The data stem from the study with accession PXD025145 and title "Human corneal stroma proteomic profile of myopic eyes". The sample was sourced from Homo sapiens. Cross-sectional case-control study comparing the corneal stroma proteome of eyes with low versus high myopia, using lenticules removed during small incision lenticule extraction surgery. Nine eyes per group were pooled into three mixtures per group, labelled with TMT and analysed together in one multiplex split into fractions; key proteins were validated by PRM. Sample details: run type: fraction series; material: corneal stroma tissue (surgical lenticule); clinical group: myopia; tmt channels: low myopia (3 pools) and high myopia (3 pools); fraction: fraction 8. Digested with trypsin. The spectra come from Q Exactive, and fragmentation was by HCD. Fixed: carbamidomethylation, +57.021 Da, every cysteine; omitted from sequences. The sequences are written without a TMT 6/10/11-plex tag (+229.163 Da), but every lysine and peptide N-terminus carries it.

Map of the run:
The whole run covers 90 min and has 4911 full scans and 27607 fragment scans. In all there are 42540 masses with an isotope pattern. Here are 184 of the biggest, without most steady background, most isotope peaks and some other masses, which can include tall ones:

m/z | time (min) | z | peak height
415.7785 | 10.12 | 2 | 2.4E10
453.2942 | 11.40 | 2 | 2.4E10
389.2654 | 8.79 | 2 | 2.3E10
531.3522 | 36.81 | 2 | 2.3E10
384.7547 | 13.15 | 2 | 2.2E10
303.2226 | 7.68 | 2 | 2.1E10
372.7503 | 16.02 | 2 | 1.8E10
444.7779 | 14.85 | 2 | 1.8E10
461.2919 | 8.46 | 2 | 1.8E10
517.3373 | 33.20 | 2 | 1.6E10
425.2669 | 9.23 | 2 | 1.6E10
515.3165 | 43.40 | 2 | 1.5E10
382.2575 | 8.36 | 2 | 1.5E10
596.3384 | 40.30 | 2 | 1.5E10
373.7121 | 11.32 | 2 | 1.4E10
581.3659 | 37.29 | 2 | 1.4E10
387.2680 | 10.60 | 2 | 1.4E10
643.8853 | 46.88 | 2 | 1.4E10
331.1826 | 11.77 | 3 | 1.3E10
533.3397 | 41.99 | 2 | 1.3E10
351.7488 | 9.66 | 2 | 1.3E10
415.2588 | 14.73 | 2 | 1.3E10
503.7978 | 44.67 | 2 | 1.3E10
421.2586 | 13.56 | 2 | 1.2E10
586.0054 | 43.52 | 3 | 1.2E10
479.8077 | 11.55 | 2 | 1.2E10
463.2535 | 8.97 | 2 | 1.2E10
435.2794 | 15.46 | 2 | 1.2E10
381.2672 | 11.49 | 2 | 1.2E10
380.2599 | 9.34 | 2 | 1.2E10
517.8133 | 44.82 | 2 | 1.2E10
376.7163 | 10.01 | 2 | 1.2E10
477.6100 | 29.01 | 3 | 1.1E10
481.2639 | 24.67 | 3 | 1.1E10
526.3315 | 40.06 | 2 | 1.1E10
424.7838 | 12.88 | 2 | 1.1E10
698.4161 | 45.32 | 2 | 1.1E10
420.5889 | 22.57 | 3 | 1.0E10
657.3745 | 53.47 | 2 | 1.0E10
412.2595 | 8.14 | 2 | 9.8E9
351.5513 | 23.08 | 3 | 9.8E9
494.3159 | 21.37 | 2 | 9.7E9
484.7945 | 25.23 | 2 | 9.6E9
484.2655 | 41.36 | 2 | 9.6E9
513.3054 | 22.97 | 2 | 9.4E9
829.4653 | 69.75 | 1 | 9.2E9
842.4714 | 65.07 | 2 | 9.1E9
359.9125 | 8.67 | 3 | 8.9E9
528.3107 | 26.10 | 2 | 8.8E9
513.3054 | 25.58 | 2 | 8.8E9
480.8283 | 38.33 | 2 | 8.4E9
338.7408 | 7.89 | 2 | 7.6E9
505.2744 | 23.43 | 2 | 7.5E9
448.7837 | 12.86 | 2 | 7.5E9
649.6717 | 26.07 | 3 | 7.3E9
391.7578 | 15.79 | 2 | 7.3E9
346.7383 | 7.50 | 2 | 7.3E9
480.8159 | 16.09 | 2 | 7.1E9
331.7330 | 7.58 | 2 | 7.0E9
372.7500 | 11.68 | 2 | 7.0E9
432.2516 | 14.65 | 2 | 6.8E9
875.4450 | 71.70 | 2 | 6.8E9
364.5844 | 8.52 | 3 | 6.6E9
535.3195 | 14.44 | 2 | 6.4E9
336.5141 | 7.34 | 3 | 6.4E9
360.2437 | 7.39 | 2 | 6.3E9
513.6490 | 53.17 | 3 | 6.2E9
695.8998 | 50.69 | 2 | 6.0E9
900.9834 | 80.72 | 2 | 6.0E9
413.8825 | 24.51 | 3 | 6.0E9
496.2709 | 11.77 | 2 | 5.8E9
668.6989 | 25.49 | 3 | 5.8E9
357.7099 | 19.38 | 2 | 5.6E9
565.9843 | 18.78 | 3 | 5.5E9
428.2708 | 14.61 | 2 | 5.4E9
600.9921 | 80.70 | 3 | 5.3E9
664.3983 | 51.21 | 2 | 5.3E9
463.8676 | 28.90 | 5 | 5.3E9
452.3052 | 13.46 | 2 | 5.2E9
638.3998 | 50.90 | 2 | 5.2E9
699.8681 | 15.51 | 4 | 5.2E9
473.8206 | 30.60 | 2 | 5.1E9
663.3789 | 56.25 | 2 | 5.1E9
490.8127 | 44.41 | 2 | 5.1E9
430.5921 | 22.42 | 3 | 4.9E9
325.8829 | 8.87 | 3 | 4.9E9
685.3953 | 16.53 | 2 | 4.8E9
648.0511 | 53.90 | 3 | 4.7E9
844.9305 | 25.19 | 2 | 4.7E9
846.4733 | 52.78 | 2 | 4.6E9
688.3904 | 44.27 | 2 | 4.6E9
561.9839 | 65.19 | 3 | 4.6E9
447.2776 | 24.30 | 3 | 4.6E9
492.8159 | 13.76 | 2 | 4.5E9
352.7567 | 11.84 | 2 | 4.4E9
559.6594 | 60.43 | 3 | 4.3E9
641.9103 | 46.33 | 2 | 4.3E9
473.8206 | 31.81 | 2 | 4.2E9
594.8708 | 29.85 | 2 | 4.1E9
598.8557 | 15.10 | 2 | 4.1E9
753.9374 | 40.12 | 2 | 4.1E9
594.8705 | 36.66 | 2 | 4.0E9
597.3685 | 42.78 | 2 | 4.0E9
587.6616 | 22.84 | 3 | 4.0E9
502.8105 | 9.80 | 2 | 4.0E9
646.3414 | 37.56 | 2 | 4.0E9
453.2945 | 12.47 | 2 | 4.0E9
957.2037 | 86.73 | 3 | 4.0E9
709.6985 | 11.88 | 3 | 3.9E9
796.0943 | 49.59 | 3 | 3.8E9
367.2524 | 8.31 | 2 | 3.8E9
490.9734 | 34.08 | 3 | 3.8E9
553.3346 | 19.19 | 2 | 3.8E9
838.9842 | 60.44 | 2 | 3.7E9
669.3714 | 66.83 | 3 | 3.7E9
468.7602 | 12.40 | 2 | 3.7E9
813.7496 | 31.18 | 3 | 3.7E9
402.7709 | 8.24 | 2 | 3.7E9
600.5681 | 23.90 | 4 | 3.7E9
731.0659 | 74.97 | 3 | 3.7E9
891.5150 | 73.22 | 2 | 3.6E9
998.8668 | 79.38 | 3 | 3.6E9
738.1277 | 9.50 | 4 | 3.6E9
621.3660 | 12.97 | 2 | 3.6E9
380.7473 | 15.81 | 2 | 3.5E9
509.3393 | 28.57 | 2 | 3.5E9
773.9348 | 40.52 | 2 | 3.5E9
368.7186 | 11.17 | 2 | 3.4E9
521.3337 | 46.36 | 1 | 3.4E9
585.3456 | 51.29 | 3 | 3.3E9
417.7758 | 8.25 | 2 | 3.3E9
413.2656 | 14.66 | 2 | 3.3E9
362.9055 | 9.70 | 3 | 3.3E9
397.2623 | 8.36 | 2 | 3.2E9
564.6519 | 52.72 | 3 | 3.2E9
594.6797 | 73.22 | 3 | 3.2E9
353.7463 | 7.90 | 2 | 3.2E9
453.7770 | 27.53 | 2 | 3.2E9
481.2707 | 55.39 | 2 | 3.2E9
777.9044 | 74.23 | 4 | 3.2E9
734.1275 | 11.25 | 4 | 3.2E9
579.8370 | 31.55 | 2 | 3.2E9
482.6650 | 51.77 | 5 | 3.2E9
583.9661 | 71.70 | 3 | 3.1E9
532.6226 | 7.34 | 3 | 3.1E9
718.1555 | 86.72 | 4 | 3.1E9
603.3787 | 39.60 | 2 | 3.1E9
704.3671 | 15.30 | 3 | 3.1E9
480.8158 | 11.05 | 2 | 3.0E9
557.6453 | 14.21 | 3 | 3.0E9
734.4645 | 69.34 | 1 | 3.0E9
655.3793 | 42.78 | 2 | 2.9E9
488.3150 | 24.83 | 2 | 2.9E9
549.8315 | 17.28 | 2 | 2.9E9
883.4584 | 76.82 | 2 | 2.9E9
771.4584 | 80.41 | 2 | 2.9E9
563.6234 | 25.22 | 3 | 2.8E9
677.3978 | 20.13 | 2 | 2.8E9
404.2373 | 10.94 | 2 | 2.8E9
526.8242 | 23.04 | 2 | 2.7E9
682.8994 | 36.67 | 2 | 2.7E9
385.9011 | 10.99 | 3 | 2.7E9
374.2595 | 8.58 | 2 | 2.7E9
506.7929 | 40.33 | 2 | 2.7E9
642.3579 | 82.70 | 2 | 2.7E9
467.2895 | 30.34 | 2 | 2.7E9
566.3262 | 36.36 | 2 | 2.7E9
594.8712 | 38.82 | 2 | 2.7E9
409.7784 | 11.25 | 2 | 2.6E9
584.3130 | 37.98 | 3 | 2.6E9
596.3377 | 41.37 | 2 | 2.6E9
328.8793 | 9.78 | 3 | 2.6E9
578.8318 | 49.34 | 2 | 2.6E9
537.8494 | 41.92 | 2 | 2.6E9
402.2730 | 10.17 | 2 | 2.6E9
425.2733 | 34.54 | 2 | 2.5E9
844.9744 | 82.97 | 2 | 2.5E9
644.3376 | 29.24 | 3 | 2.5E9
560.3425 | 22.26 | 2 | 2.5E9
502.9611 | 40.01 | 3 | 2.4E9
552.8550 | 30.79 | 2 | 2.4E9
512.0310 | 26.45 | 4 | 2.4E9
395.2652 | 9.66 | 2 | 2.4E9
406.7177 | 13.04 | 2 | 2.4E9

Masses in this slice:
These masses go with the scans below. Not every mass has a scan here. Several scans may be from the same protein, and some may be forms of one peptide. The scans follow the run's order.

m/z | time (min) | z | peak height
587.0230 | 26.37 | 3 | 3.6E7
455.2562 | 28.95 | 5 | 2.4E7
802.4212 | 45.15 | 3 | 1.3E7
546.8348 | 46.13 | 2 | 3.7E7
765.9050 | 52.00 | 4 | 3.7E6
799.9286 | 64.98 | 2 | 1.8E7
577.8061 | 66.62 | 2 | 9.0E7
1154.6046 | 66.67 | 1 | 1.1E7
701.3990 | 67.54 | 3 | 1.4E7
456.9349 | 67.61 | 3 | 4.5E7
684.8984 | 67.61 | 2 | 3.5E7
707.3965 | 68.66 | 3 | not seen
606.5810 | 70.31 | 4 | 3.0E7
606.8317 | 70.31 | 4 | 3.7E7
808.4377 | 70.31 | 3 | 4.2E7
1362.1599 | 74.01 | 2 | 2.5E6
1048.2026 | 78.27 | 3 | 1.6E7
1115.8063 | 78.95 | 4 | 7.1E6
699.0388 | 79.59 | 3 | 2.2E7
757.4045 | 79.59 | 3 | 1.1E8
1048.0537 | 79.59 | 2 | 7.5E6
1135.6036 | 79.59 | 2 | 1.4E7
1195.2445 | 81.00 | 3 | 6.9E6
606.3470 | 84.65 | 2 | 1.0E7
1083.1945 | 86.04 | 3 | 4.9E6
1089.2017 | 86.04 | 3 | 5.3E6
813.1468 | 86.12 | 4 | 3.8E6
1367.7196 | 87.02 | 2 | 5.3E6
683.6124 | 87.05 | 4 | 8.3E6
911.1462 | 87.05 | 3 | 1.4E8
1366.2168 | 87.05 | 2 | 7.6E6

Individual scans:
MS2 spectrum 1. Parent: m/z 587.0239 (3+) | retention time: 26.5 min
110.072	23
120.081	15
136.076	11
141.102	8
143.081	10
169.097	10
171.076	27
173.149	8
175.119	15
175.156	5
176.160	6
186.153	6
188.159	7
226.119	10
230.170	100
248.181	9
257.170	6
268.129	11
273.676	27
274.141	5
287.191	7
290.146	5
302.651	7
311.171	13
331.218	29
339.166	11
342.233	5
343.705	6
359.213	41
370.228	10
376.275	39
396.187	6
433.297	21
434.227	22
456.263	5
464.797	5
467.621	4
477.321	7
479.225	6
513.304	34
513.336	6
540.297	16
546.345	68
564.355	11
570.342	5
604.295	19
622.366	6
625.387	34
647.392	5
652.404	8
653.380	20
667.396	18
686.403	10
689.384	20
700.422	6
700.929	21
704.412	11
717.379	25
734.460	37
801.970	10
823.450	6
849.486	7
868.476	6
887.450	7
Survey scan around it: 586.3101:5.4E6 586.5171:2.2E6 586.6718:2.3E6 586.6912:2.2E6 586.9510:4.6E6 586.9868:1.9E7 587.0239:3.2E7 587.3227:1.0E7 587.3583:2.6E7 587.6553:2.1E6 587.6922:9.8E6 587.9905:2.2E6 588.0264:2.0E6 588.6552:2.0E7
Call: EPPKN(+0.98)GISTK (near certain, 99%)
Peak annotations: 230.170 = whole tag, 273.676 = y3-H2O++, 331.218 = a1, 359.213 = b1, 376.275 = y1, 456.263 = b2, 467.621 = y9+++, 477.321 = y2, 513.304 = b5++, 546.345 = y3-H2O, 564.355 = y3, 570.342 = int PKN(+0.98), 652.404 = y8++, 667.396 = int PPKN(+0.98), 700.929 = y9++, 734.460 = y5, 849.486 = y6

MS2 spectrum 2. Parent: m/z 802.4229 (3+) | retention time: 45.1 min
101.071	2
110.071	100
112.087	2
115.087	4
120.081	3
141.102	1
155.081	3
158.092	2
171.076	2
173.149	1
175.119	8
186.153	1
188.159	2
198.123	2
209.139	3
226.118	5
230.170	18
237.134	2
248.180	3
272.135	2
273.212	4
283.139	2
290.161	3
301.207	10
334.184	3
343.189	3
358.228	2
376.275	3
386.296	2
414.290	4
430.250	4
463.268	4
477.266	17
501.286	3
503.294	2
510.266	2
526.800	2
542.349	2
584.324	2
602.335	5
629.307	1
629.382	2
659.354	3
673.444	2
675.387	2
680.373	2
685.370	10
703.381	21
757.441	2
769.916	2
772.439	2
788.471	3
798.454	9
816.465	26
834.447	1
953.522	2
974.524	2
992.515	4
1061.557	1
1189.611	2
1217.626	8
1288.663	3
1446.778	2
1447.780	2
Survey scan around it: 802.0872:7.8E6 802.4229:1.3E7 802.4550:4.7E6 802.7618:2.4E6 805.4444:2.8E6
Call: AEATTLHVAPQGTAM(+15.99)AVSTFR via the M+1 peak (likely, 80%) or AEATTLHVAP(+15.99)QGTAMAVSTFR via the M+1 peak (long shot, 15%)
Localization is not certain.
Peak annotations under the best match: 101.071 = Q immonium, 110.071 = H immonium, 112.087 = R-NH3 immonium, 120.081 = F immonium, 158.092 = y1-NH3, 175.119 = y1, 198.123 = int PQ-CO, 209.139 = int HV-CO, 226.118 = int PQ, 230.170 = whole tag, 237.134 = int HV, 273.212 = a1, 283.139 = int PQG, 301.207 = b1, 430.250 = b2, 477.266 = b7++, 501.286 = b3, 510.266 = y4, 526.800 = b8++, 584.324 = b4-H2O, 602.335 = b4, 675.387 = a5, 680.373 = y6, 685.370 = b5-H2O, 703.381 = b5, 788.471 = a6, 798.454 = b6-H2O, 816.465 = b6, 834.447 = y8-CH4SO, 953.522 = b7, 992.515 = y10-CH4SO, 1217.626 = y12-CH4SO, 1288.663 = y13-CH4SO

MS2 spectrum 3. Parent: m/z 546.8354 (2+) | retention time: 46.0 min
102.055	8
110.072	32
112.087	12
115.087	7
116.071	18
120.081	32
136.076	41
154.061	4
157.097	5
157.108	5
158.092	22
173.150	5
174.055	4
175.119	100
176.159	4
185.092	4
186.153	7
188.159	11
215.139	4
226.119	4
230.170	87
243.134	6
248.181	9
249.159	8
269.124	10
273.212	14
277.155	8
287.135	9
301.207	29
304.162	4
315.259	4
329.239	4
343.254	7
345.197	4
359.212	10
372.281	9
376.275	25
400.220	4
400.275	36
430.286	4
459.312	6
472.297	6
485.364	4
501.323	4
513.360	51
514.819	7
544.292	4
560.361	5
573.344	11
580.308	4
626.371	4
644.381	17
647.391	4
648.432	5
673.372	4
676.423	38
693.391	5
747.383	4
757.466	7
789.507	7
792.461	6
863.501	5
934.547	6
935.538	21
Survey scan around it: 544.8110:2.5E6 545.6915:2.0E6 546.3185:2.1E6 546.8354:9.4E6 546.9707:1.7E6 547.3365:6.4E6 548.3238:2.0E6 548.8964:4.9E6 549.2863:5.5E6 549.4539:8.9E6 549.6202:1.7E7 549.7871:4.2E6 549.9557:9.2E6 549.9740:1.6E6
Call: AVLYLER (near certain, 99%)
Peak annotations: 102.055 = E immonium, 112.087 = R-NH3 immonium, 136.076 = Y immonium, 157.108 = y1-H2O, 158.092 = y1-NH3, 175.119 = y1, 215.139 = int LE-CO, 230.170 = whole tag, 243.134 = int LE, 249.159 = int LY-CO, 273.212 = a1, 277.155 = int LY, 287.135 = y2-NH3, 301.207 = b1, 304.162 = y2, 372.281 = a2, 400.220 = y3-NH3, 400.275 = b2, 485.364 = a3, 513.360 = b3, 580.308 = y4, 648.432 = a4, 676.423 = b4, 693.391 = y5, 789.507 = b5, 792.461 = y6

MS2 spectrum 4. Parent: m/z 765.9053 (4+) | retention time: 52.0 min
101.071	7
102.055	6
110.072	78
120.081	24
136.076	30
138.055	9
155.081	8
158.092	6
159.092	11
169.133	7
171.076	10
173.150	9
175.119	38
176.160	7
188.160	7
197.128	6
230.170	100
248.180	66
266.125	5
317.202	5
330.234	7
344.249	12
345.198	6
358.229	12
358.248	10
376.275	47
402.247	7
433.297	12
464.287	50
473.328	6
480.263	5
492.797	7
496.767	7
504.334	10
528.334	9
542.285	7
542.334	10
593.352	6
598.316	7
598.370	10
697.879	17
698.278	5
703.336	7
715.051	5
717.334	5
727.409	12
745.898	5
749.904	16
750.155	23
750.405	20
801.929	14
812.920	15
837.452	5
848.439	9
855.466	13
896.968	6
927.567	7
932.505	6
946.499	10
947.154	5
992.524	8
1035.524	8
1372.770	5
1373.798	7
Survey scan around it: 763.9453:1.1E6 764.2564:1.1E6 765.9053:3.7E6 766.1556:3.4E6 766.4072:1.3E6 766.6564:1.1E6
Call: QKPDGVFQEDAPVIHQEM(+15.99)IGGLR plus a sodium ion in place of a proton (+21.982 Da), site not determined (very likely, 85%)
Peak annotations: 101.071 = Q immonium, 102.055 = E immonium, 110.072 = H immonium, 120.081 = F immonium, 158.092 = y1-NH3, 175.119 = y1, 230.170 = whole tag, 330.234 = a1, 358.229 = b1, 358.248 = b2++, 402.247 = y4, 464.287 = b4++, 492.797 = b5++, 542.334 = b6++, 598.370 = y6-CH4SO, 727.409 = y7-CH4SO, 749.904 = prec-CH4SO++++, 750.155 = prec-CH4SO++++ M+1, 750.405 = prec-CH4SO++++ M+2, 812.920 = b10++, 848.439 = b11++, 855.466 = y8-CH4SO, 896.968 = b12++, 927.567 = b4, 946.499 = b13++, 992.524 = y9-CH4SO, 1372.770 = y13-CH4SO

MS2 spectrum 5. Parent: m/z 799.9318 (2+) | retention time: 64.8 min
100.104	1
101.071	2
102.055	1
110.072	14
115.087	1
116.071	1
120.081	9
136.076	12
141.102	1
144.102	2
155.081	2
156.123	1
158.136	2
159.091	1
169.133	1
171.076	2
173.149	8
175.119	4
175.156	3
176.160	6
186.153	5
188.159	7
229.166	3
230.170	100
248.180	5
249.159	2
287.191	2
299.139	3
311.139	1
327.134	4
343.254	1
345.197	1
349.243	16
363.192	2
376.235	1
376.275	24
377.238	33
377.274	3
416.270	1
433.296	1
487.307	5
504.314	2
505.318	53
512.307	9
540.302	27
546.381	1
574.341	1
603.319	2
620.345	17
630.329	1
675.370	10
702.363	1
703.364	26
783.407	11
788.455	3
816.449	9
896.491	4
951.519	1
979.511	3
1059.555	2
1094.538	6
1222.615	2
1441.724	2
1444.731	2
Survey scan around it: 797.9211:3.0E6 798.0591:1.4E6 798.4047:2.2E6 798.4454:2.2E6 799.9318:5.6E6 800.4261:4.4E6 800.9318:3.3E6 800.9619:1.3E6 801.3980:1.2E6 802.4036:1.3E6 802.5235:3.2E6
Call: FYYIYN(+0.98)EK (near certain, 99%)
Peak annotations: 102.055 = E immonium, 120.081 = F immonium, 136.076 = Y immonium, 230.170 = whole tag, 299.139 = int YY-CO, 327.134 = int YY, 349.243 = a1, 376.275 = y1, 377.238 = b1, 487.307 = y2-H2O, 505.318 = y2, 512.307 = a2, 540.302 = b2, 603.319 = y3-NH3, 620.345 = y3, 675.370 = a3, 703.364 = b3, 783.407 = y4, 788.455 = a4, 816.449 = b4, 896.491 = y5, 951.519 = a5, 979.511 = b5, 1059.555 = y6, 1094.538 = b6, 1222.615 = y7

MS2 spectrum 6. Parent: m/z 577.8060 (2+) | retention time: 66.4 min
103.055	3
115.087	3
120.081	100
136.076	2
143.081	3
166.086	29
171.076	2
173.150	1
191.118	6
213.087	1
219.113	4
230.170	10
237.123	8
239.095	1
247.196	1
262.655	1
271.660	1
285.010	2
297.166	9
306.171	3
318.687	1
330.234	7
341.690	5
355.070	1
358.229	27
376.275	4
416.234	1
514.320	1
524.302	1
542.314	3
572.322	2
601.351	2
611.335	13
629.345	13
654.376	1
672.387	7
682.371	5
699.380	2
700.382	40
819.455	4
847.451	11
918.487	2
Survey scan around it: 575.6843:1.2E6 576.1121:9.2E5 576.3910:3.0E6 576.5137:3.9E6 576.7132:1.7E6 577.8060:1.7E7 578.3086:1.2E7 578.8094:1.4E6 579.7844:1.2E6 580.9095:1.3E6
Call: QPSSAFAAF (near certain, 99%)
Peak annotations: 115.087 = int AA-CO, 120.081 = F immonium, 143.081 = int AA, 166.086 = y1, 219.113 = y2-H2O, 230.170 = whole tag, 237.123 = y2, 330.234 = a1, 358.229 = b1, 514.320 = a3, 524.302 = b3-H2O, 542.314 = b3, 601.351 = a4, 611.335 = b4-H2O, 629.345 = b4, 672.387 = a5, 682.371 = b5-H2O, 700.382 = b5, 819.455 = a6, 847.451 = b6, 918.487 = b7

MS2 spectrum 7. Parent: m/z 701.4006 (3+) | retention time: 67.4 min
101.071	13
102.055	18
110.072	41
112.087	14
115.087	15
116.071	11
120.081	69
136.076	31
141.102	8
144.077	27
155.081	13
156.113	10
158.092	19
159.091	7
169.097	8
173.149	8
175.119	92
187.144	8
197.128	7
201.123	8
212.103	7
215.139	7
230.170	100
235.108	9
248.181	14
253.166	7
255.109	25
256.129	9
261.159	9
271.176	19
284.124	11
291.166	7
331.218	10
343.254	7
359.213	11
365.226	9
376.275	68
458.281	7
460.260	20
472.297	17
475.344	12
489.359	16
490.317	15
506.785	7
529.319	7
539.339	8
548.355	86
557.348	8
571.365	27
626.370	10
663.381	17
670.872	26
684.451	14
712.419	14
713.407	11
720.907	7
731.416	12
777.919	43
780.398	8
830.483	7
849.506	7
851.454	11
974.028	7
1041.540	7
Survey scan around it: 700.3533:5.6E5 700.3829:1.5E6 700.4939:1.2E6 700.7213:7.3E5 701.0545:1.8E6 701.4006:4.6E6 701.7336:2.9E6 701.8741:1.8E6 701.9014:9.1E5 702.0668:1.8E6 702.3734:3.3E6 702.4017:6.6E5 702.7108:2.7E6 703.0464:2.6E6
Call: TELRPGETLNVN(+0.98)FLLR (near certain, 99%)
Peak annotations: 102.055 = E immonium, 112.087 = R-NH3 immonium, 120.081 = F immonium, 158.092 = y1-NH3, 175.119 = y1, 230.170 = whole tag, 271.176 = y2-NH3, 284.124 = int PGE, 331.218 = b1, 365.226 = b4++, 460.260 = b2, 506.785 = b7++, 548.355 = y4, 663.381 = y5, 670.872 = b10++, 712.419 = b4-NH3, 777.919 = b12++, 851.454 = b13++

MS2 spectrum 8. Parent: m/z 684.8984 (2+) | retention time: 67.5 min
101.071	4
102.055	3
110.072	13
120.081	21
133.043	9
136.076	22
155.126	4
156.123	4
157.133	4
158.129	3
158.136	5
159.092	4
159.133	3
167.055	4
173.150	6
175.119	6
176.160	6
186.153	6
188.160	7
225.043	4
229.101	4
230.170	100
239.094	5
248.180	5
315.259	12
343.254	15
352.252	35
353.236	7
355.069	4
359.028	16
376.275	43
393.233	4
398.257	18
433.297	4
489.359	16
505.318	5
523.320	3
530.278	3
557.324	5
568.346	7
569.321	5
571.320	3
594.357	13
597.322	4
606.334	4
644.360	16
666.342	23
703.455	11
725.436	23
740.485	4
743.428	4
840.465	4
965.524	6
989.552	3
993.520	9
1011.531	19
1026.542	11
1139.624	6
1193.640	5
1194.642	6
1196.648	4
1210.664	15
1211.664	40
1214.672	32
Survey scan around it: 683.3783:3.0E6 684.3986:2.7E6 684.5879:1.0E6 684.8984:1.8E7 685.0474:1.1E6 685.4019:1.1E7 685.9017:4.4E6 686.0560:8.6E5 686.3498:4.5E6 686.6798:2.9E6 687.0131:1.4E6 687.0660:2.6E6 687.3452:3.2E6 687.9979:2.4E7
Call: IWDVVEK + a sodium ion in place of a proton (+21.982 Da) (site open) (very likely, 90%)
Peak annotations: 159.092 = W immonium, 230.170 = whole tag, 315.259 = a1, 343.254 = b1, 376.275 = y1, 644.360 = b3, 725.436 = y4, 743.428 = b4, 840.465 = y5, 965.524 = a6, 993.520 = b6, 1026.542 = y6

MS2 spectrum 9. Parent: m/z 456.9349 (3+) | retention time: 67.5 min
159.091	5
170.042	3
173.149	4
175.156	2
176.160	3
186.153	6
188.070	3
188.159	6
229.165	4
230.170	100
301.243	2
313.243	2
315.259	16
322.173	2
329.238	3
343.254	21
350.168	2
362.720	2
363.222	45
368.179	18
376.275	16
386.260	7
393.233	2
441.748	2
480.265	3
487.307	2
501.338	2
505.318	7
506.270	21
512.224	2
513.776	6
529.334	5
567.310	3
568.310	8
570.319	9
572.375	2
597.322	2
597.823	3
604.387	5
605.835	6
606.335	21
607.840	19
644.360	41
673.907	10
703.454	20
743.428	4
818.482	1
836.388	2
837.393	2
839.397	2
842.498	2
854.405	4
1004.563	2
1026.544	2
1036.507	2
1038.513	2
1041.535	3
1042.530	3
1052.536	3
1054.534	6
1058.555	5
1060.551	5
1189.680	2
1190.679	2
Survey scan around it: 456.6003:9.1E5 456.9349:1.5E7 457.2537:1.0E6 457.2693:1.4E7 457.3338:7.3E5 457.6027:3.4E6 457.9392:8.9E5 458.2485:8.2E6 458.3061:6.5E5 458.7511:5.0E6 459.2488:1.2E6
Same neutral mass as scan 8, in a different charge state and at about the same time. A modification may sit on another residue here, which would move the fragments between the two sites. Recurring here: that scan's b1, y1 and y6.
Call: IWDVVEK plus a sodium ion in place of a proton (+21.982 Da), site not determined (very likely, 90%)
Peak annotations: 159.091 = W immonium, 230.170 = whole tag, 315.259 = a1, 343.254 = b1, 376.275 = y1, 487.307 = y2-H2O, 501.338 = a2, 505.318 = y2, 513.776 = y6++, 529.334 = b2, 604.387 = y3, 703.454 = y4, 1026.544 = y6

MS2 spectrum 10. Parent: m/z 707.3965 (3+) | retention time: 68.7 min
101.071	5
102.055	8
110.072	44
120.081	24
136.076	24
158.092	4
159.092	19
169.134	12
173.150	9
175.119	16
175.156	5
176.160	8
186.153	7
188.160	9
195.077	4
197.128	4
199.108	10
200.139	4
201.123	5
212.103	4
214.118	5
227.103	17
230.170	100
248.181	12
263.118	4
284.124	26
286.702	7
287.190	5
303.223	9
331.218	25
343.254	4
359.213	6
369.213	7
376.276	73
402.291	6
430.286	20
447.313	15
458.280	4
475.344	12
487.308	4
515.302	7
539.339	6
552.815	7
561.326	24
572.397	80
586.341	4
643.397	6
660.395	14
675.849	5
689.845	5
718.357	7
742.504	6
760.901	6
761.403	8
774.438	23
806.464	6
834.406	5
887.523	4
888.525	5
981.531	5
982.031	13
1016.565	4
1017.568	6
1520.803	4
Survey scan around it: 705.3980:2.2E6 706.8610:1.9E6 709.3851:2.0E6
Call: TVMVNIENPEGIPVK plus a sodium ion in place of a proton (+21.982 Da), site not determined (very likely, 90%)
Peak annotations: 102.055 = E immonium, 230.170 = whole tag, 286.702 = y3++, 303.223 = a1, 331.218 = b1, 376.276 = y1, 402.291 = a2, 430.286 = b2, 475.344 = y2, 552.815 = y8++, 561.326 = b3, 572.397 = y3, 660.395 = b4, 742.504 = y5, 774.438 = b5, 887.523 = b6, 888.525 = b6 M+1, 1016.565 = b7

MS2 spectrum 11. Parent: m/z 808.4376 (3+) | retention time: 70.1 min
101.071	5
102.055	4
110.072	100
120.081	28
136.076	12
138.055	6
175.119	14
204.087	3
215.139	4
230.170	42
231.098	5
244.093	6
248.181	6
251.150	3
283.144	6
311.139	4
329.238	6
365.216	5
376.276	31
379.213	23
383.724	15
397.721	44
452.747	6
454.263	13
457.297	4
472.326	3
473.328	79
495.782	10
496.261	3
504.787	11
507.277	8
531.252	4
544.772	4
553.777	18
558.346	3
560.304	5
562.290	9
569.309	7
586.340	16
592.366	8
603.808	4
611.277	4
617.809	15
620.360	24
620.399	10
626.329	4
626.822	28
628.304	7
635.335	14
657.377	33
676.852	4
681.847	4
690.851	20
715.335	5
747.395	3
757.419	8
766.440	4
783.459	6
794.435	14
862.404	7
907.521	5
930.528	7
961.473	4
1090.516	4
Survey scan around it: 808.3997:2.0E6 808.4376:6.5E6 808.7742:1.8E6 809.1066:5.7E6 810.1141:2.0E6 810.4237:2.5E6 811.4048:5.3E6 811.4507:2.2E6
Call: VQEAHLTEDQIFYFPK (near certain, 99%)
Peak annotations: 101.071 = Q immonium, 102.055 = E immonium, 110.072 = H immonium, 120.081 = F immonium, 136.076 = Y immonium, 215.139 = int LT, 230.170 = whole tag, 231.098 = int TE, 244.093 = int DQ, 251.150 = int HL, 283.144 = int FY-CO, 311.139 = int FY, 329.238 = b1, 376.276 = y1, 383.724 = y4-NH3++, 397.721 = b5++, 454.263 = b6++, 457.297 = b2, 473.328 = y2, 495.782 = b7-H2O++, 504.787 = b7++, 558.346 = a3, 560.304 = b8-H2O++, 569.309 = b8++, 586.340 = b3, 620.399 = y3, 626.822 = b9++, 635.335 = y8-NH3++, 657.377 = b4, 681.847 = b10-H2O++, 690.851 = b10++, 747.395 = b11++, 766.440 = y4-NH3, 783.459 = y4, 794.435 = b5, 907.521 = b6, 930.528 = y5

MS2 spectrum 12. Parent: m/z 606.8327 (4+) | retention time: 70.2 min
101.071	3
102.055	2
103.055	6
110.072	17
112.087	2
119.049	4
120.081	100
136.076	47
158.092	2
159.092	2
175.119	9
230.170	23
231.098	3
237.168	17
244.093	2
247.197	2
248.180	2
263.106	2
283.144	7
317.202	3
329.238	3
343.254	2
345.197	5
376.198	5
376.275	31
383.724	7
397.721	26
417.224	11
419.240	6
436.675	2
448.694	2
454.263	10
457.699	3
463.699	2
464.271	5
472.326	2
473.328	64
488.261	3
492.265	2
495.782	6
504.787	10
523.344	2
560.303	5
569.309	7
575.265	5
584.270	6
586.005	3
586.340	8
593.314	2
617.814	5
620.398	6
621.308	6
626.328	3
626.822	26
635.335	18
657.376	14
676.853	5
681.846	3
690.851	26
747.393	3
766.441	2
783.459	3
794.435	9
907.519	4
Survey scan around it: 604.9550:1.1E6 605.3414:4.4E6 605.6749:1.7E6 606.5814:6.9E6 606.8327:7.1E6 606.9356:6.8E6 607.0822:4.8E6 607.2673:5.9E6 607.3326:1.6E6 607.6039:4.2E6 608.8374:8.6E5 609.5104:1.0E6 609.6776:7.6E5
Call: VQEAHLTEDQIFYFPK via the M+1 peak (near certain, 99%)
Peak annotations: 101.071 = Q immonium, 102.055 = E immonium, 110.072 = H immonium, 120.081 = F immonium, 136.076 = Y immonium, 230.170 = whole tag, 231.098 = int TE, 237.168 = y2++, 244.093 = int DQ, 329.238 = b1, 376.275 = y1, 383.724 = y4-NH3++, 397.721 = b5++, 454.263 = b6++, 473.328 = y2, 495.782 = b7-H2O++, 504.787 = b7++, 560.303 = b8-H2O++, 569.309 = b8++, 586.340 = b3, 617.814 = b9-H2O++, 620.398 = y3, 626.822 = b9++, 635.335 = y8-NH3++, 657.376 = b4, 681.846 = b10-H2O++, 690.851 = b10++, 747.393 = b11++, 766.441 = a5, 783.459 = y4, 794.435 = b5, 907.519 = b6

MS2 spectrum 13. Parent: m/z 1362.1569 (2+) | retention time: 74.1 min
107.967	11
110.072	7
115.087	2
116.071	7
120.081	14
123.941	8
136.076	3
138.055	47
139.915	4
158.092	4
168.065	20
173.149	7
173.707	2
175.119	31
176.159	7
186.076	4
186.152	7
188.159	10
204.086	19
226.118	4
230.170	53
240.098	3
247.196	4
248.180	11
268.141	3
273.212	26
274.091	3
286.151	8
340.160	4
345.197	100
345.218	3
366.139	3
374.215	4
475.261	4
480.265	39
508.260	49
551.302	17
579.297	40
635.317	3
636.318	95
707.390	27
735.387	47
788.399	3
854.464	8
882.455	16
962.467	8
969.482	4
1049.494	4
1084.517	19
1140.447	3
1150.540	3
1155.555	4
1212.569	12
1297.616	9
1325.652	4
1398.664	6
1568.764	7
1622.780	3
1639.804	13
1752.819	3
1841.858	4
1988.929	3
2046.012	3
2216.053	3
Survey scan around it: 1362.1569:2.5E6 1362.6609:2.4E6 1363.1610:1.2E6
Call: DYAGVFSDAGLTFTSSSGQQTAQR (near certain, 99%)
Peak annotations: 120.081 = F immonium, 136.076 = Y immonium, 158.092 = y1-NH3, 175.119 = y1, 230.170 = whole tag, 286.151 = y2-NH3, 345.197 = b1, 374.215 = y3, 475.261 = y4, 480.265 = a2, 508.260 = b2, 551.302 = a3, 579.297 = b3, 636.318 = b4, 707.390 = a5, 735.387 = b5, 788.399 = y7, 854.464 = a6, 882.455 = b6, 962.467 = y9, 969.482 = b7, 1049.494 = y10, 1084.517 = b8, 1150.540 = y11, 1155.555 = b9, 1212.569 = b10, 1297.616 = y12, 1325.652 = b11, 1398.664 = y13, 1568.764 = y15, 1622.780 = y16-NH3, 1639.804 = y16, 1841.858 = y18, 1988.929 = y19, 2216.053 = y22

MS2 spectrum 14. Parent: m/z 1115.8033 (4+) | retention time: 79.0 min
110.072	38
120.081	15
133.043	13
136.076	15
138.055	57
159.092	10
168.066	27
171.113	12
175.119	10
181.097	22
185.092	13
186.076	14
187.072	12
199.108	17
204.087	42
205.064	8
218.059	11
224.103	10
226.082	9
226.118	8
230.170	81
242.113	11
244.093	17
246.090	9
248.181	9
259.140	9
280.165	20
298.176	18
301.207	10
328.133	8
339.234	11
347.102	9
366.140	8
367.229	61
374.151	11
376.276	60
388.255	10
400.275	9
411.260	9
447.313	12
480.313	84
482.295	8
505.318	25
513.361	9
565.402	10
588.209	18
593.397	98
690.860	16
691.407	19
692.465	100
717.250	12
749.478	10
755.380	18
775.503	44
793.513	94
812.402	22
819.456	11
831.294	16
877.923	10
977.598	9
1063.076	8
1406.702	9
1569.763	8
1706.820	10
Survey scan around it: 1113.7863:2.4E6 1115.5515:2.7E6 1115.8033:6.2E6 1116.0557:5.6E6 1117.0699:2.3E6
Call: HLIVTPSGCGEQ(+0.98)NM(+15.99)IGMTPTVIAVHYLDETEQWEK via the M+1 peak (likely, 65%) or HLIVTPSGCGEQN(+0.98)M(+15.99)IGMTPTVIAVHYLDETEQWEK via the M+1 peak (long shot, 15%)
Peak annotations under the best match: 110.072 = H immonium, 133.043 = C(cam) immonium, 136.076 = Y immonium, 159.092 = W immonium, 171.113 = int IG, 181.097 = int TP-H2O, 185.092 = int PS, 187.072 = int GE, 199.108 = int TP, 218.059 = int GC, 224.103 = int PSG-H2O, 230.170 = whole tag, 242.113 = int PSG, 244.093 = int Q(+0.98)N, 280.165 = int VTP-H2O, 298.176 = int VTP, 339.234 = a1, 347.102 = int CGE, 367.229 = b1, 376.276 = y1, 388.255 = b5-H2O++, 411.260 = int IVTP, 480.313 = b2, 482.295 = int PTVIA, 505.318 = y2, 565.402 = a3, 588.209 = int PSGCGE, 593.397 = b3, 690.860 = b11++, 692.465 = b4, 755.380 = b12++, 775.503 = b5-H2O, 793.513 = b5, 812.402 = b13++, 819.456 = y4, 977.598 = b7, 1406.702 = y9, 1569.763 = y10, 1706.820 = y11

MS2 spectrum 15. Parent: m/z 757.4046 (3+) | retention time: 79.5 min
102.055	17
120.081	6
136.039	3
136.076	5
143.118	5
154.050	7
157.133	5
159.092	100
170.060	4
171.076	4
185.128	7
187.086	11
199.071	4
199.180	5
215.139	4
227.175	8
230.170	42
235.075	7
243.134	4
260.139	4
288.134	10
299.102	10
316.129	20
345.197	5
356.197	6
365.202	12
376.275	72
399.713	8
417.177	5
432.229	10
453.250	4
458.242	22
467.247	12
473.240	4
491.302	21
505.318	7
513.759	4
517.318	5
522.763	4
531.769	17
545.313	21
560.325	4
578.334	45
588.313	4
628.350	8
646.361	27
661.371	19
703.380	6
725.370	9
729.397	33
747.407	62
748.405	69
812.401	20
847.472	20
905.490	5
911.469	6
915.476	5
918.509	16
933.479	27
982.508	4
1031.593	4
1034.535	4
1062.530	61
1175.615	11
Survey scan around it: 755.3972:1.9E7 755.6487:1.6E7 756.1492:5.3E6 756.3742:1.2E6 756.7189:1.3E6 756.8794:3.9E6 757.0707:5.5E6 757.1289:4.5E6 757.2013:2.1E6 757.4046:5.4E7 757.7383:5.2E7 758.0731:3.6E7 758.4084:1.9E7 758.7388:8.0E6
Call: DSITTWEILAVSM(+15.99)SDK (near certain, 99%)
Peak annotations: 102.055 = E immonium, 157.133 = int LA-CO, 159.092 = W immonium, 185.128 = int LA, 199.180 = int IL-CO, 215.139 = int IT, 227.175 = int IL, 230.170 = whole tag, 235.075 = int SM(+15.99), 243.134 = int EI, 260.139 = int TW-CO, 288.134 = int TW, 316.129 = int WE, 345.197 = b1, 376.275 = y1, 417.177 = int TWE, 432.229 = b2, 491.302 = y2, 517.318 = a3, 545.313 = b3, 560.325 = y3-H2O, 578.334 = y3, 628.350 = b4-H2O, 646.361 = b4, 661.371 = y4-CH4SO, 725.370 = y4, 729.397 = b5-H2O, 747.407 = b5, 748.405 = y5-CH4SO, 812.401 = y5, 847.472 = y6-CH4SO, 905.490 = a6, 911.469 = y6, 915.476 = b6-H2O, 918.509 = y7-CH4SO, 933.479 = b6, 982.508 = y7, 1031.593 = y8-CH4SO, 1034.535 = a7, 1062.530 = b7, 1175.615 = b8

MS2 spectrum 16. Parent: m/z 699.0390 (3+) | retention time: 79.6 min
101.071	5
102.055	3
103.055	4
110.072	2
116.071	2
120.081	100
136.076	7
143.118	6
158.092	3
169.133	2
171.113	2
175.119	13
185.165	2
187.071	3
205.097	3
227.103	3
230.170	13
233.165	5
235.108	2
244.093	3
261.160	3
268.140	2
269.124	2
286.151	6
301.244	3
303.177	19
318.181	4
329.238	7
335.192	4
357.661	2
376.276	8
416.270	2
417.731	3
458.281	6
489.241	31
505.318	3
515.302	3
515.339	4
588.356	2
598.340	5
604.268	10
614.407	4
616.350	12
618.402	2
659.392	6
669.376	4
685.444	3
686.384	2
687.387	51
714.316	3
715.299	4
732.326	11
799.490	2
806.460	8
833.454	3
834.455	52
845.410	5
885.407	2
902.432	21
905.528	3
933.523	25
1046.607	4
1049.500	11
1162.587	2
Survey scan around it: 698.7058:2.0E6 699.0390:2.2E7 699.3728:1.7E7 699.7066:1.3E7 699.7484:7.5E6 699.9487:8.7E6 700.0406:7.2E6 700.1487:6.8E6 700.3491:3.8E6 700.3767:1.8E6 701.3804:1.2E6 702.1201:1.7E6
Call: VEGTAFVIFGIQDGEQR (near certain, 99%)
Peak annotations: 101.071 = Q immonium, 102.055 = E immonium, 120.081 = F immonium, 143.118 = int GI-CO, 158.092 = y1-NH3, 171.113 = int GI, 175.119 = y1, 187.071 = int EG, 205.097 = int FG, 230.170 = whole tag, 233.165 = int IF-CO, 244.093 = int QD, 261.160 = int IF, 286.151 = y2-NH3, 301.244 = a1, 303.177 = y2, 318.181 = int AFV, 329.238 = b1, 357.661 = y6-H2O++, 458.281 = b2, 489.241 = y4, 515.302 = b3, 588.356 = a4, 598.340 = b4-H2O, 604.268 = y5, 616.350 = b4, 659.392 = a5, 669.376 = b5-H2O, 687.387 = b5, 714.316 = y6-H2O, 715.299 = y6-NH3, 732.326 = y6, 806.460 = a6, 834.455 = b6, 845.410 = y7, 885.407 = y8-NH3, 902.432 = y8, 905.528 = a7, 933.523 = b7, 1046.607 = b8, 1049.500 = y9, 1162.587 = y10

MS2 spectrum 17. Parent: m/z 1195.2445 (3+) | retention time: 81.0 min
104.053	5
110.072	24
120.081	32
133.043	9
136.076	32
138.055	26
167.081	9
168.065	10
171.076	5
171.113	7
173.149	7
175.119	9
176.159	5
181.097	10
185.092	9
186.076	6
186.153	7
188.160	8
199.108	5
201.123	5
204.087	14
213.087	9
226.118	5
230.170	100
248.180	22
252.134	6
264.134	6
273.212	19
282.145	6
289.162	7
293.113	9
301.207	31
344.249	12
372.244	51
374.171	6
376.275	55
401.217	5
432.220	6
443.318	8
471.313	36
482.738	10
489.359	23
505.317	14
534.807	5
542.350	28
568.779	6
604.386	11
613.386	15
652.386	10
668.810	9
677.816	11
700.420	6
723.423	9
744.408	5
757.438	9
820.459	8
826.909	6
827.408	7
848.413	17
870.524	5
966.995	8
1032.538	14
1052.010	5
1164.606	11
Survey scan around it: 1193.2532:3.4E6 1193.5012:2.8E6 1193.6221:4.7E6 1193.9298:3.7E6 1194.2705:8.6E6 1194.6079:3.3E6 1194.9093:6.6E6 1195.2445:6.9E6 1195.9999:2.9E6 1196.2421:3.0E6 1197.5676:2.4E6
Call: YRGDQDATMSILDISMM(+15.99)TGFAPDTDDLK via the M+2 peak (toss-up, 45%) or YRGDQDATMSILDISM(+15.99)MTGFAPDTDDLK via the M+2 peak (toss-up, 45%)
Localization is not certain.
Peak annotations under the best match: 104.053 = M immonium, 120.081 = F immonium, 136.076 = Y immonium, 230.170 = whole tag, 376.275 = y1, 482.738 = b6++, 489.359 = y2, 568.779 = b8++, 604.386 = y3, 668.810 = b10-H2O++, 677.816 = b10++, 820.459 = y5, 848.413 = b13++, 1032.538 = y7

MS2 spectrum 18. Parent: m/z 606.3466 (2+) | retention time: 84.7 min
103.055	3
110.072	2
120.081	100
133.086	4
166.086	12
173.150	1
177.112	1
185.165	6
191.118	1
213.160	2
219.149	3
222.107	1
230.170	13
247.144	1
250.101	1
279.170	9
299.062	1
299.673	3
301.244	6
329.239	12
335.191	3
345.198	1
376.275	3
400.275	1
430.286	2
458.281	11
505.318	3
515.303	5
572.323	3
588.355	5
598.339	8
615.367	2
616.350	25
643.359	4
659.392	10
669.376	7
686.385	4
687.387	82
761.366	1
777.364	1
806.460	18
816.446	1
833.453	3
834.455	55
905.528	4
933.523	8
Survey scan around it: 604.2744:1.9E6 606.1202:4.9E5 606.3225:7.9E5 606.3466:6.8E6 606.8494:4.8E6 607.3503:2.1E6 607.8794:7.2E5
Against scan 16, the neutral mass is about 883.42 Da lighter. The peaks in common include scan 16's b1, b2, b3, b4, b5, b6 and b7. Moved by the same mass: scan 16's y9 to 166.086 (y1 here), y10 to 279.170 (y2 here).
Call: VEGTAFVIF (near certain, 99%)
Peak annotations: 120.081 = F immonium, 166.086 = y1, 185.165 = int VI-CO, 213.160 = int VI, 219.149 = int FV-CO, 230.170 = whole tag, 247.144 = int FV, 279.170 = y2, 301.244 = a1, 329.239 = b1, 430.286 = a2, 458.281 = b2, 515.303 = b3, 588.355 = a4, 598.339 = b4-H2O, 616.350 = b4, 659.392 = a5, 669.376 = b5-H2O, 687.387 = b5, 806.460 = a6, 816.446 = b6-H2O, 834.455 = b6, 905.528 = a7, 933.523 = b7

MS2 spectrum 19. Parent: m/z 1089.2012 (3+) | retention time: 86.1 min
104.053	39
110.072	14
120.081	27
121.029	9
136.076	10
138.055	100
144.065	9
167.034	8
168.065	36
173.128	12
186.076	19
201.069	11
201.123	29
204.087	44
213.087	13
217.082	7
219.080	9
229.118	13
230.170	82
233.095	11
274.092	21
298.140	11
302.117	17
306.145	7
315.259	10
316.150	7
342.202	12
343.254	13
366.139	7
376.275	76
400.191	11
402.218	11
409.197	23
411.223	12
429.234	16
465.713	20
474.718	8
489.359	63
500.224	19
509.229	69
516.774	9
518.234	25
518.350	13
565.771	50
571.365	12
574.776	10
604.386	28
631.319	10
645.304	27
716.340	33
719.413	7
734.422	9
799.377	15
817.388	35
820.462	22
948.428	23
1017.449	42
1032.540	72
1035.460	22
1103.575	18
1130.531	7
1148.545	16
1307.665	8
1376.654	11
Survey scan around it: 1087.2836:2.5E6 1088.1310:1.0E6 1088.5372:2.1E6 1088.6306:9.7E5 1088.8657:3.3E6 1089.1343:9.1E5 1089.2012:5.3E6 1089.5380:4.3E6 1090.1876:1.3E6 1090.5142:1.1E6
Call: GDQDATMSILDISM(+15.99)MTGFAPDTDDLK via the M+3 peak (toss-up, 45%) or GDQDATMSILDISMM(+15.99)TGFAPDTDDLK via the M+3 peak (toss-up, 40%)
Localization is not certain.
Peak annotations under the best match: 104.053 = M immonium, 120.081 = F immonium, 173.128 = int SI-CO, 201.069 = int MS-H2O, 201.123 = int SI, 213.087 = int PD, 217.082 = int DT, 219.080 = int MS, 229.118 = int LD, 230.170 = whole tag, 233.095 = int TM, 298.140 = int DIS-H2O, 306.145 = int TGF, 316.150 = int DIS, 342.202 = int ILD, 376.275 = y1, 402.218 = b2, 429.234 = int SILD, 489.359 = y2, 516.774 = y7++, 604.386 = y3, 645.304 = b4, 716.340 = b5, 719.413 = y4, 799.377 = b6-H2O, 817.388 = b6, 820.462 = y5, 948.428 = b7, 1017.449 = b8-H2O, 1032.540 = y7, 1035.460 = b8, 1103.575 = y8, 1130.531 = b9-H2O, 1148.545 = b9, 1307.665 = y10, 1376.654 = b11

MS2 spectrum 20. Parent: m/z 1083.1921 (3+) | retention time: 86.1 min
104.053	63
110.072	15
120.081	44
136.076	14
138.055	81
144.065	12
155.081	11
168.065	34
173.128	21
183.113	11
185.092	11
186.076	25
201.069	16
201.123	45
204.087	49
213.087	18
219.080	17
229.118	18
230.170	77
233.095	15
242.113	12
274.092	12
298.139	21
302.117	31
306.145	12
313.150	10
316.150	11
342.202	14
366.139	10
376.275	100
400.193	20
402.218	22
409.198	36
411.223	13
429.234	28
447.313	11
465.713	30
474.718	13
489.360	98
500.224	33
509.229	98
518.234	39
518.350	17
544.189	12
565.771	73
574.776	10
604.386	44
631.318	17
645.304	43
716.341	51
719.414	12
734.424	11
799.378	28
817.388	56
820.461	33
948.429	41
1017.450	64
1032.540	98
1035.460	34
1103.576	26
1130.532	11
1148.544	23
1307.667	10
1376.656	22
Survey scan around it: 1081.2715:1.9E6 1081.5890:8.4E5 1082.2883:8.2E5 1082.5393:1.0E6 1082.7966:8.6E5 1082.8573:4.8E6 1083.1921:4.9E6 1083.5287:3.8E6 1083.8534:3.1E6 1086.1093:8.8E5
Call: GDQDATMSILDISMMTGFAPDTDDLK via the M+1 peak (near certain, 99%)
Peak annotations: 104.053 = M immonium, 120.081 = F immonium, 173.128 = int SI-CO, 183.113 = int SI-H2O, 185.092 = int PD-CO, 201.069 = int MS-H2O, 201.123 = int SI, 213.087 = int PD, 219.080 = int MS, 229.118 = int LD, 230.170 = whole tag, 233.095 = int TM, 298.139 = int DIS-H2O, 306.145 = int TGF, 316.150 = int DIS, 342.202 = int ILD, 376.275 = y1, 402.218 = b2, 429.234 = int SILD, 489.360 = y2, 544.189 = int PDTDD, 604.386 = y3, 645.304 = b4, 716.341 = b5, 719.414 = y4, 799.378 = b6-H2O, 817.388 = b6, 820.461 = y5, 948.429 = b7, 1017.450 = b8-H2O, 1032.540 = y7, 1035.460 = b8, 1103.576 = y8, 1130.532 = b9-H2O, 1148.544 = b9, 1307.667 = y10, 1376.656 = b11

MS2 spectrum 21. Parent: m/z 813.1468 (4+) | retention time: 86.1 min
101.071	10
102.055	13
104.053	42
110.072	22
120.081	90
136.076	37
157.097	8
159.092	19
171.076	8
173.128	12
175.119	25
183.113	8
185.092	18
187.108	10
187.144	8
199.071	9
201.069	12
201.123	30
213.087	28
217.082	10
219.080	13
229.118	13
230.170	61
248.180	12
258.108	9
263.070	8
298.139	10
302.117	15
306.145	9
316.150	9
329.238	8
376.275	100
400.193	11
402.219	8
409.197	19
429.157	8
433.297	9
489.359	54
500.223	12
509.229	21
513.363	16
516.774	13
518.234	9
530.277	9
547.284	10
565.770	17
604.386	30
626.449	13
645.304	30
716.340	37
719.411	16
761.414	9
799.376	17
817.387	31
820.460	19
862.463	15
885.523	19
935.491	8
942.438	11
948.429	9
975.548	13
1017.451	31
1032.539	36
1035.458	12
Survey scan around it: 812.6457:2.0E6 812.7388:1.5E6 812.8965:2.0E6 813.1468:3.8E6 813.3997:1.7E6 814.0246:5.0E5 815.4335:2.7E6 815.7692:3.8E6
Call: GDQDATMSILDISMMTGFAPDTDDLK via the M+3 peak (near certain, 99%)
Peak annotations: 101.071 = Q immonium, 104.053 = M immonium, 120.081 = F immonium, 173.128 = int SI-CO, 183.113 = int SI-H2O, 185.092 = int PD-CO, 199.071 = int DT-H2O, 201.069 = int MS-H2O, 201.123 = int SI, 213.087 = int PD, 217.082 = int DT, 219.080 = int MS, 229.118 = int LD, 230.170 = whole tag, 298.139 = int DIS-H2O, 306.145 = int TGF, 316.150 = int DIS, 376.275 = y1, 402.219 = b2, 489.359 = y2, 516.774 = y7++, 530.277 = b3, 604.386 = y3, 645.304 = b4, 716.340 = b5, 719.411 = y4, 799.376 = b6-H2O, 817.387 = b6, 820.460 = y5, 935.491 = y6, 948.429 = b7, 1017.451 = b8-H2O, 1032.539 = y7, 1035.458 = b8

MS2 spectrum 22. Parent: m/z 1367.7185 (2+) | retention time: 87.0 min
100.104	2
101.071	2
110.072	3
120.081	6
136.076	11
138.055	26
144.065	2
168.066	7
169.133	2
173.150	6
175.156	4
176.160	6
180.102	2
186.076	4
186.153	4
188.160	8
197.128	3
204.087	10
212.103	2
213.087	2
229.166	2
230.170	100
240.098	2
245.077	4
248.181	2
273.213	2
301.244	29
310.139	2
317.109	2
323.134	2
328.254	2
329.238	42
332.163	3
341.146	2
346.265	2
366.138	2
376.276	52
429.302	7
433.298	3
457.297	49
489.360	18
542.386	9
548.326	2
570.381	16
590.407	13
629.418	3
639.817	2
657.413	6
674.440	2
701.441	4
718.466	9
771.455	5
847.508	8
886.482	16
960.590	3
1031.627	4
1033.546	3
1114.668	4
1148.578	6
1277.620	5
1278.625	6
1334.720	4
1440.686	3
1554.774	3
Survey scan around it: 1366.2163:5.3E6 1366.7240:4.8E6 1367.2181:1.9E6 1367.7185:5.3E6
Call: VQLSNDFDEYIM(+15.99)AIEQTIK via the M+3 peak (near certain, 99%)
Peak annotations: 101.071 = Q immonium, 120.081 = F immonium, 136.076 = Y immonium, 230.170 = whole tag, 245.077 = int DE, 301.244 = a1, 317.109 = int SND, 329.238 = b1, 332.163 = int IM(+15.99)A, 376.276 = y1, 429.302 = a2, 457.297 = b2, 489.360 = y2, 542.386 = a3, 570.381 = b3, 590.407 = y3, 629.418 = a4, 657.413 = b4, 701.441 = y4-NH3, 718.466 = y4, 771.455 = b5, 847.508 = y5, 886.482 = b6, 960.590 = y6, 1031.627 = y7, 1033.546 = b7, 1114.668 = y8-CH4SO, 1148.578 = b8, 1277.620 = b9, 1278.625 = b9 M+1, 1440.686 = b10

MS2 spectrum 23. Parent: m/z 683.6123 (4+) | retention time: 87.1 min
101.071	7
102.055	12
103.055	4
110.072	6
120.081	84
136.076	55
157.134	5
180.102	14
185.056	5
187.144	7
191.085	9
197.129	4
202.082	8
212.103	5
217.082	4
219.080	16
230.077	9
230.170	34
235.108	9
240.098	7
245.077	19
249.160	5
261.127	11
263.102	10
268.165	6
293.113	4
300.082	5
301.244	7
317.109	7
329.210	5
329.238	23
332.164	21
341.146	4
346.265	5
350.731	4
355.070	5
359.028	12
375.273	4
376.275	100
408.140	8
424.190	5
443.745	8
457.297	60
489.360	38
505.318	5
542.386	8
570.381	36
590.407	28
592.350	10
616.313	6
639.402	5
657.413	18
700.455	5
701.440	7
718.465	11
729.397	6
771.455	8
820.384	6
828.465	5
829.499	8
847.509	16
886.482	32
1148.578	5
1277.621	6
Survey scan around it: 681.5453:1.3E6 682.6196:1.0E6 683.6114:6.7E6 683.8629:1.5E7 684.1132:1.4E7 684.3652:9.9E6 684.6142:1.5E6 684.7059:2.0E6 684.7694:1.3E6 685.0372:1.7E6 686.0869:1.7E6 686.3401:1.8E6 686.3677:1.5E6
Call: VQLSNDFDEYIM(+15.99)AIEQTIK (near certain, 99%)
Peak annotations: 101.071 = Q immonium, 102.055 = E immonium, 120.081 = F immonium, 136.076 = Y immonium, 191.085 = int M(+15.99)A-CO, 202.082 = int SN, 217.082 = int DE-CO, 219.080 = int M(+15.99)A, 230.077 = int ND, 230.170 = whole tag, 235.108 = int DF-CO, 245.077 = int DE, 261.127 = int IM(+15.99), 263.102 = int DF, 293.113 = int EY, 301.244 = a1, 317.109 = int SND, 329.238 = b1, 332.164 = int IM(+15.99)A, 350.731 = y4-H2O++, 376.275 = y1, 408.140 = int DEY, 424.190 = int YIM(+15.99), 457.297 = b2, 489.360 = y2, 542.386 = a3, 570.381 = b3, 590.407 = y3, 639.402 = b4-H2O, 657.413 = b4, 700.455 = y4-H2O, 701.440 = y4-NH3, 718.465 = y4, 771.455 = b5, 829.499 = y5-H2O, 847.509 = y5, 886.482 = b6, 1148.578 = b8, 1277.621 = b9

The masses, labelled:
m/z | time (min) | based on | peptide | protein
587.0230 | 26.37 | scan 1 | EPPKN(+0.98)GISTK | C3
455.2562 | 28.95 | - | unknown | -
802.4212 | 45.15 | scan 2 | AEATTLHVAPQGTAM(+15.99)AVSTFR via the M+1 peak (site uncertain) | C8G
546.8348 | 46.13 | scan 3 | AVLYLER | C8G
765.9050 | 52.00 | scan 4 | QKPDGVFQEDAPVIHQEM(+15.99)IGGLR with a sodium ion in place of a proton (+21.982 Da) (unlocalised) | C3
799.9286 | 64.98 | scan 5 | FYYIYN(+0.98)EK | C3
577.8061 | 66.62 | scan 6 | QPSSAFAAF | C3
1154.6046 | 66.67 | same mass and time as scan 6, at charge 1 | QPSSAFAAF | C3
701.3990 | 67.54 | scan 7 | TELRPGETLNVN(+0.98)FLLR | C3
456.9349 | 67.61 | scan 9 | IWDVVEK plus a sodium ion in place of a proton (+21.982 Da), site not determined | C3
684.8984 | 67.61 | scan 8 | IWDVVEK with a sodium ion in place of a proton (+21.982 Da); the site is not settled | C3
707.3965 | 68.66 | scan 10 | TVMVNIENPEGIPVK plus a sodium ion in place of a proton (+21.982 Da), site not determined | C3
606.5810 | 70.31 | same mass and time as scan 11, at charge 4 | VQEAHLTEDQIFYFPK | C8G
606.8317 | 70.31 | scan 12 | VQEAHLTEDQIFYFPK via the M+1 peak | C8G
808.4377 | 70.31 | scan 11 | VQEAHLTEDQIFYFPK | C8G
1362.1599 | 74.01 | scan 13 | DYAGVFSDAGLTFTSSSGQQTAQR | C3
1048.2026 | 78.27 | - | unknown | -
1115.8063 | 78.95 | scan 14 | HLIVTPSGCGEQ(+0.98)NM(+15.99)IGMTPTVIAVHYLDETEQWEK via the M+1 peak (uncertain) | C3, if the peptide is right
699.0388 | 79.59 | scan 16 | VEGTAFVIFGIQDGEQR | C3
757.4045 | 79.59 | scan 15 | DSITTWEILAVSM(+15.99)SDK | C3
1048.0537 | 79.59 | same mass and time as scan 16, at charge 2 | VEGTAFVIFGIQDGEQR | C3
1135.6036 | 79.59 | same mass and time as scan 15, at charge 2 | DSITTWEILAVSM(+15.99)SDK | C3
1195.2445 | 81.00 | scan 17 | YRGDQDATMSILDISMM(+15.99)TGFAPDTDDLK via the M+2 peak (site uncertain) | C3
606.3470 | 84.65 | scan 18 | VEGTAFVIF | C3
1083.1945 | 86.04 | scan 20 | GDQDATMSILDISMMTGFAPDTDDLK via the M+1 peak | C3
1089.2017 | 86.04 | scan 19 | GDQDATMSILDISM(+15.99)MTGFAPDTDDLK via the M+3 peak (site uncertain) | C3
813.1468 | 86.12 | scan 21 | GDQDATMSILDISMMTGFAPDTDDLK via the M+3 peak | C3
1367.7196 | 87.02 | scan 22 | VQLSNDFDEYIM(+15.99)AIEQTIK via the M+3 peak | C3
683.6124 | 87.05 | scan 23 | VQLSNDFDEYIM(+15.99)AIEQTIK | C3
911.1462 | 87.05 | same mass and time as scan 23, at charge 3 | VQLSNDFDEYIM(+15.99)AIEQTIK | C3
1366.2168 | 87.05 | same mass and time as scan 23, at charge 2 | VQLSNDFDEYIM(+15.99)AIEQTIK | C3

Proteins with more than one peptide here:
- Scans 1, 4, 5, 6, 7, 8, 9, 10, 13, 15, 16, 17, 18, 19, 20, 21, 22 and 23: 14 peptides of Complement C3 (C3, P01024). These scans cover residues 162-176, 242-249, 265-281, 463-478, 616-622, 634-657, 780-789, 797-812, 1061-1069, 1112-1134, 1392-1419 and 1552-1570 of its 1663 residues. Scan 14 may belong here too.
- Scans 2, 3, 11 and 12: 3 peptides of Complement component C8 gamma chain (C8G, P07360). These scans cover residues 70-90, 136-142 and 169-184 of its 202 residues.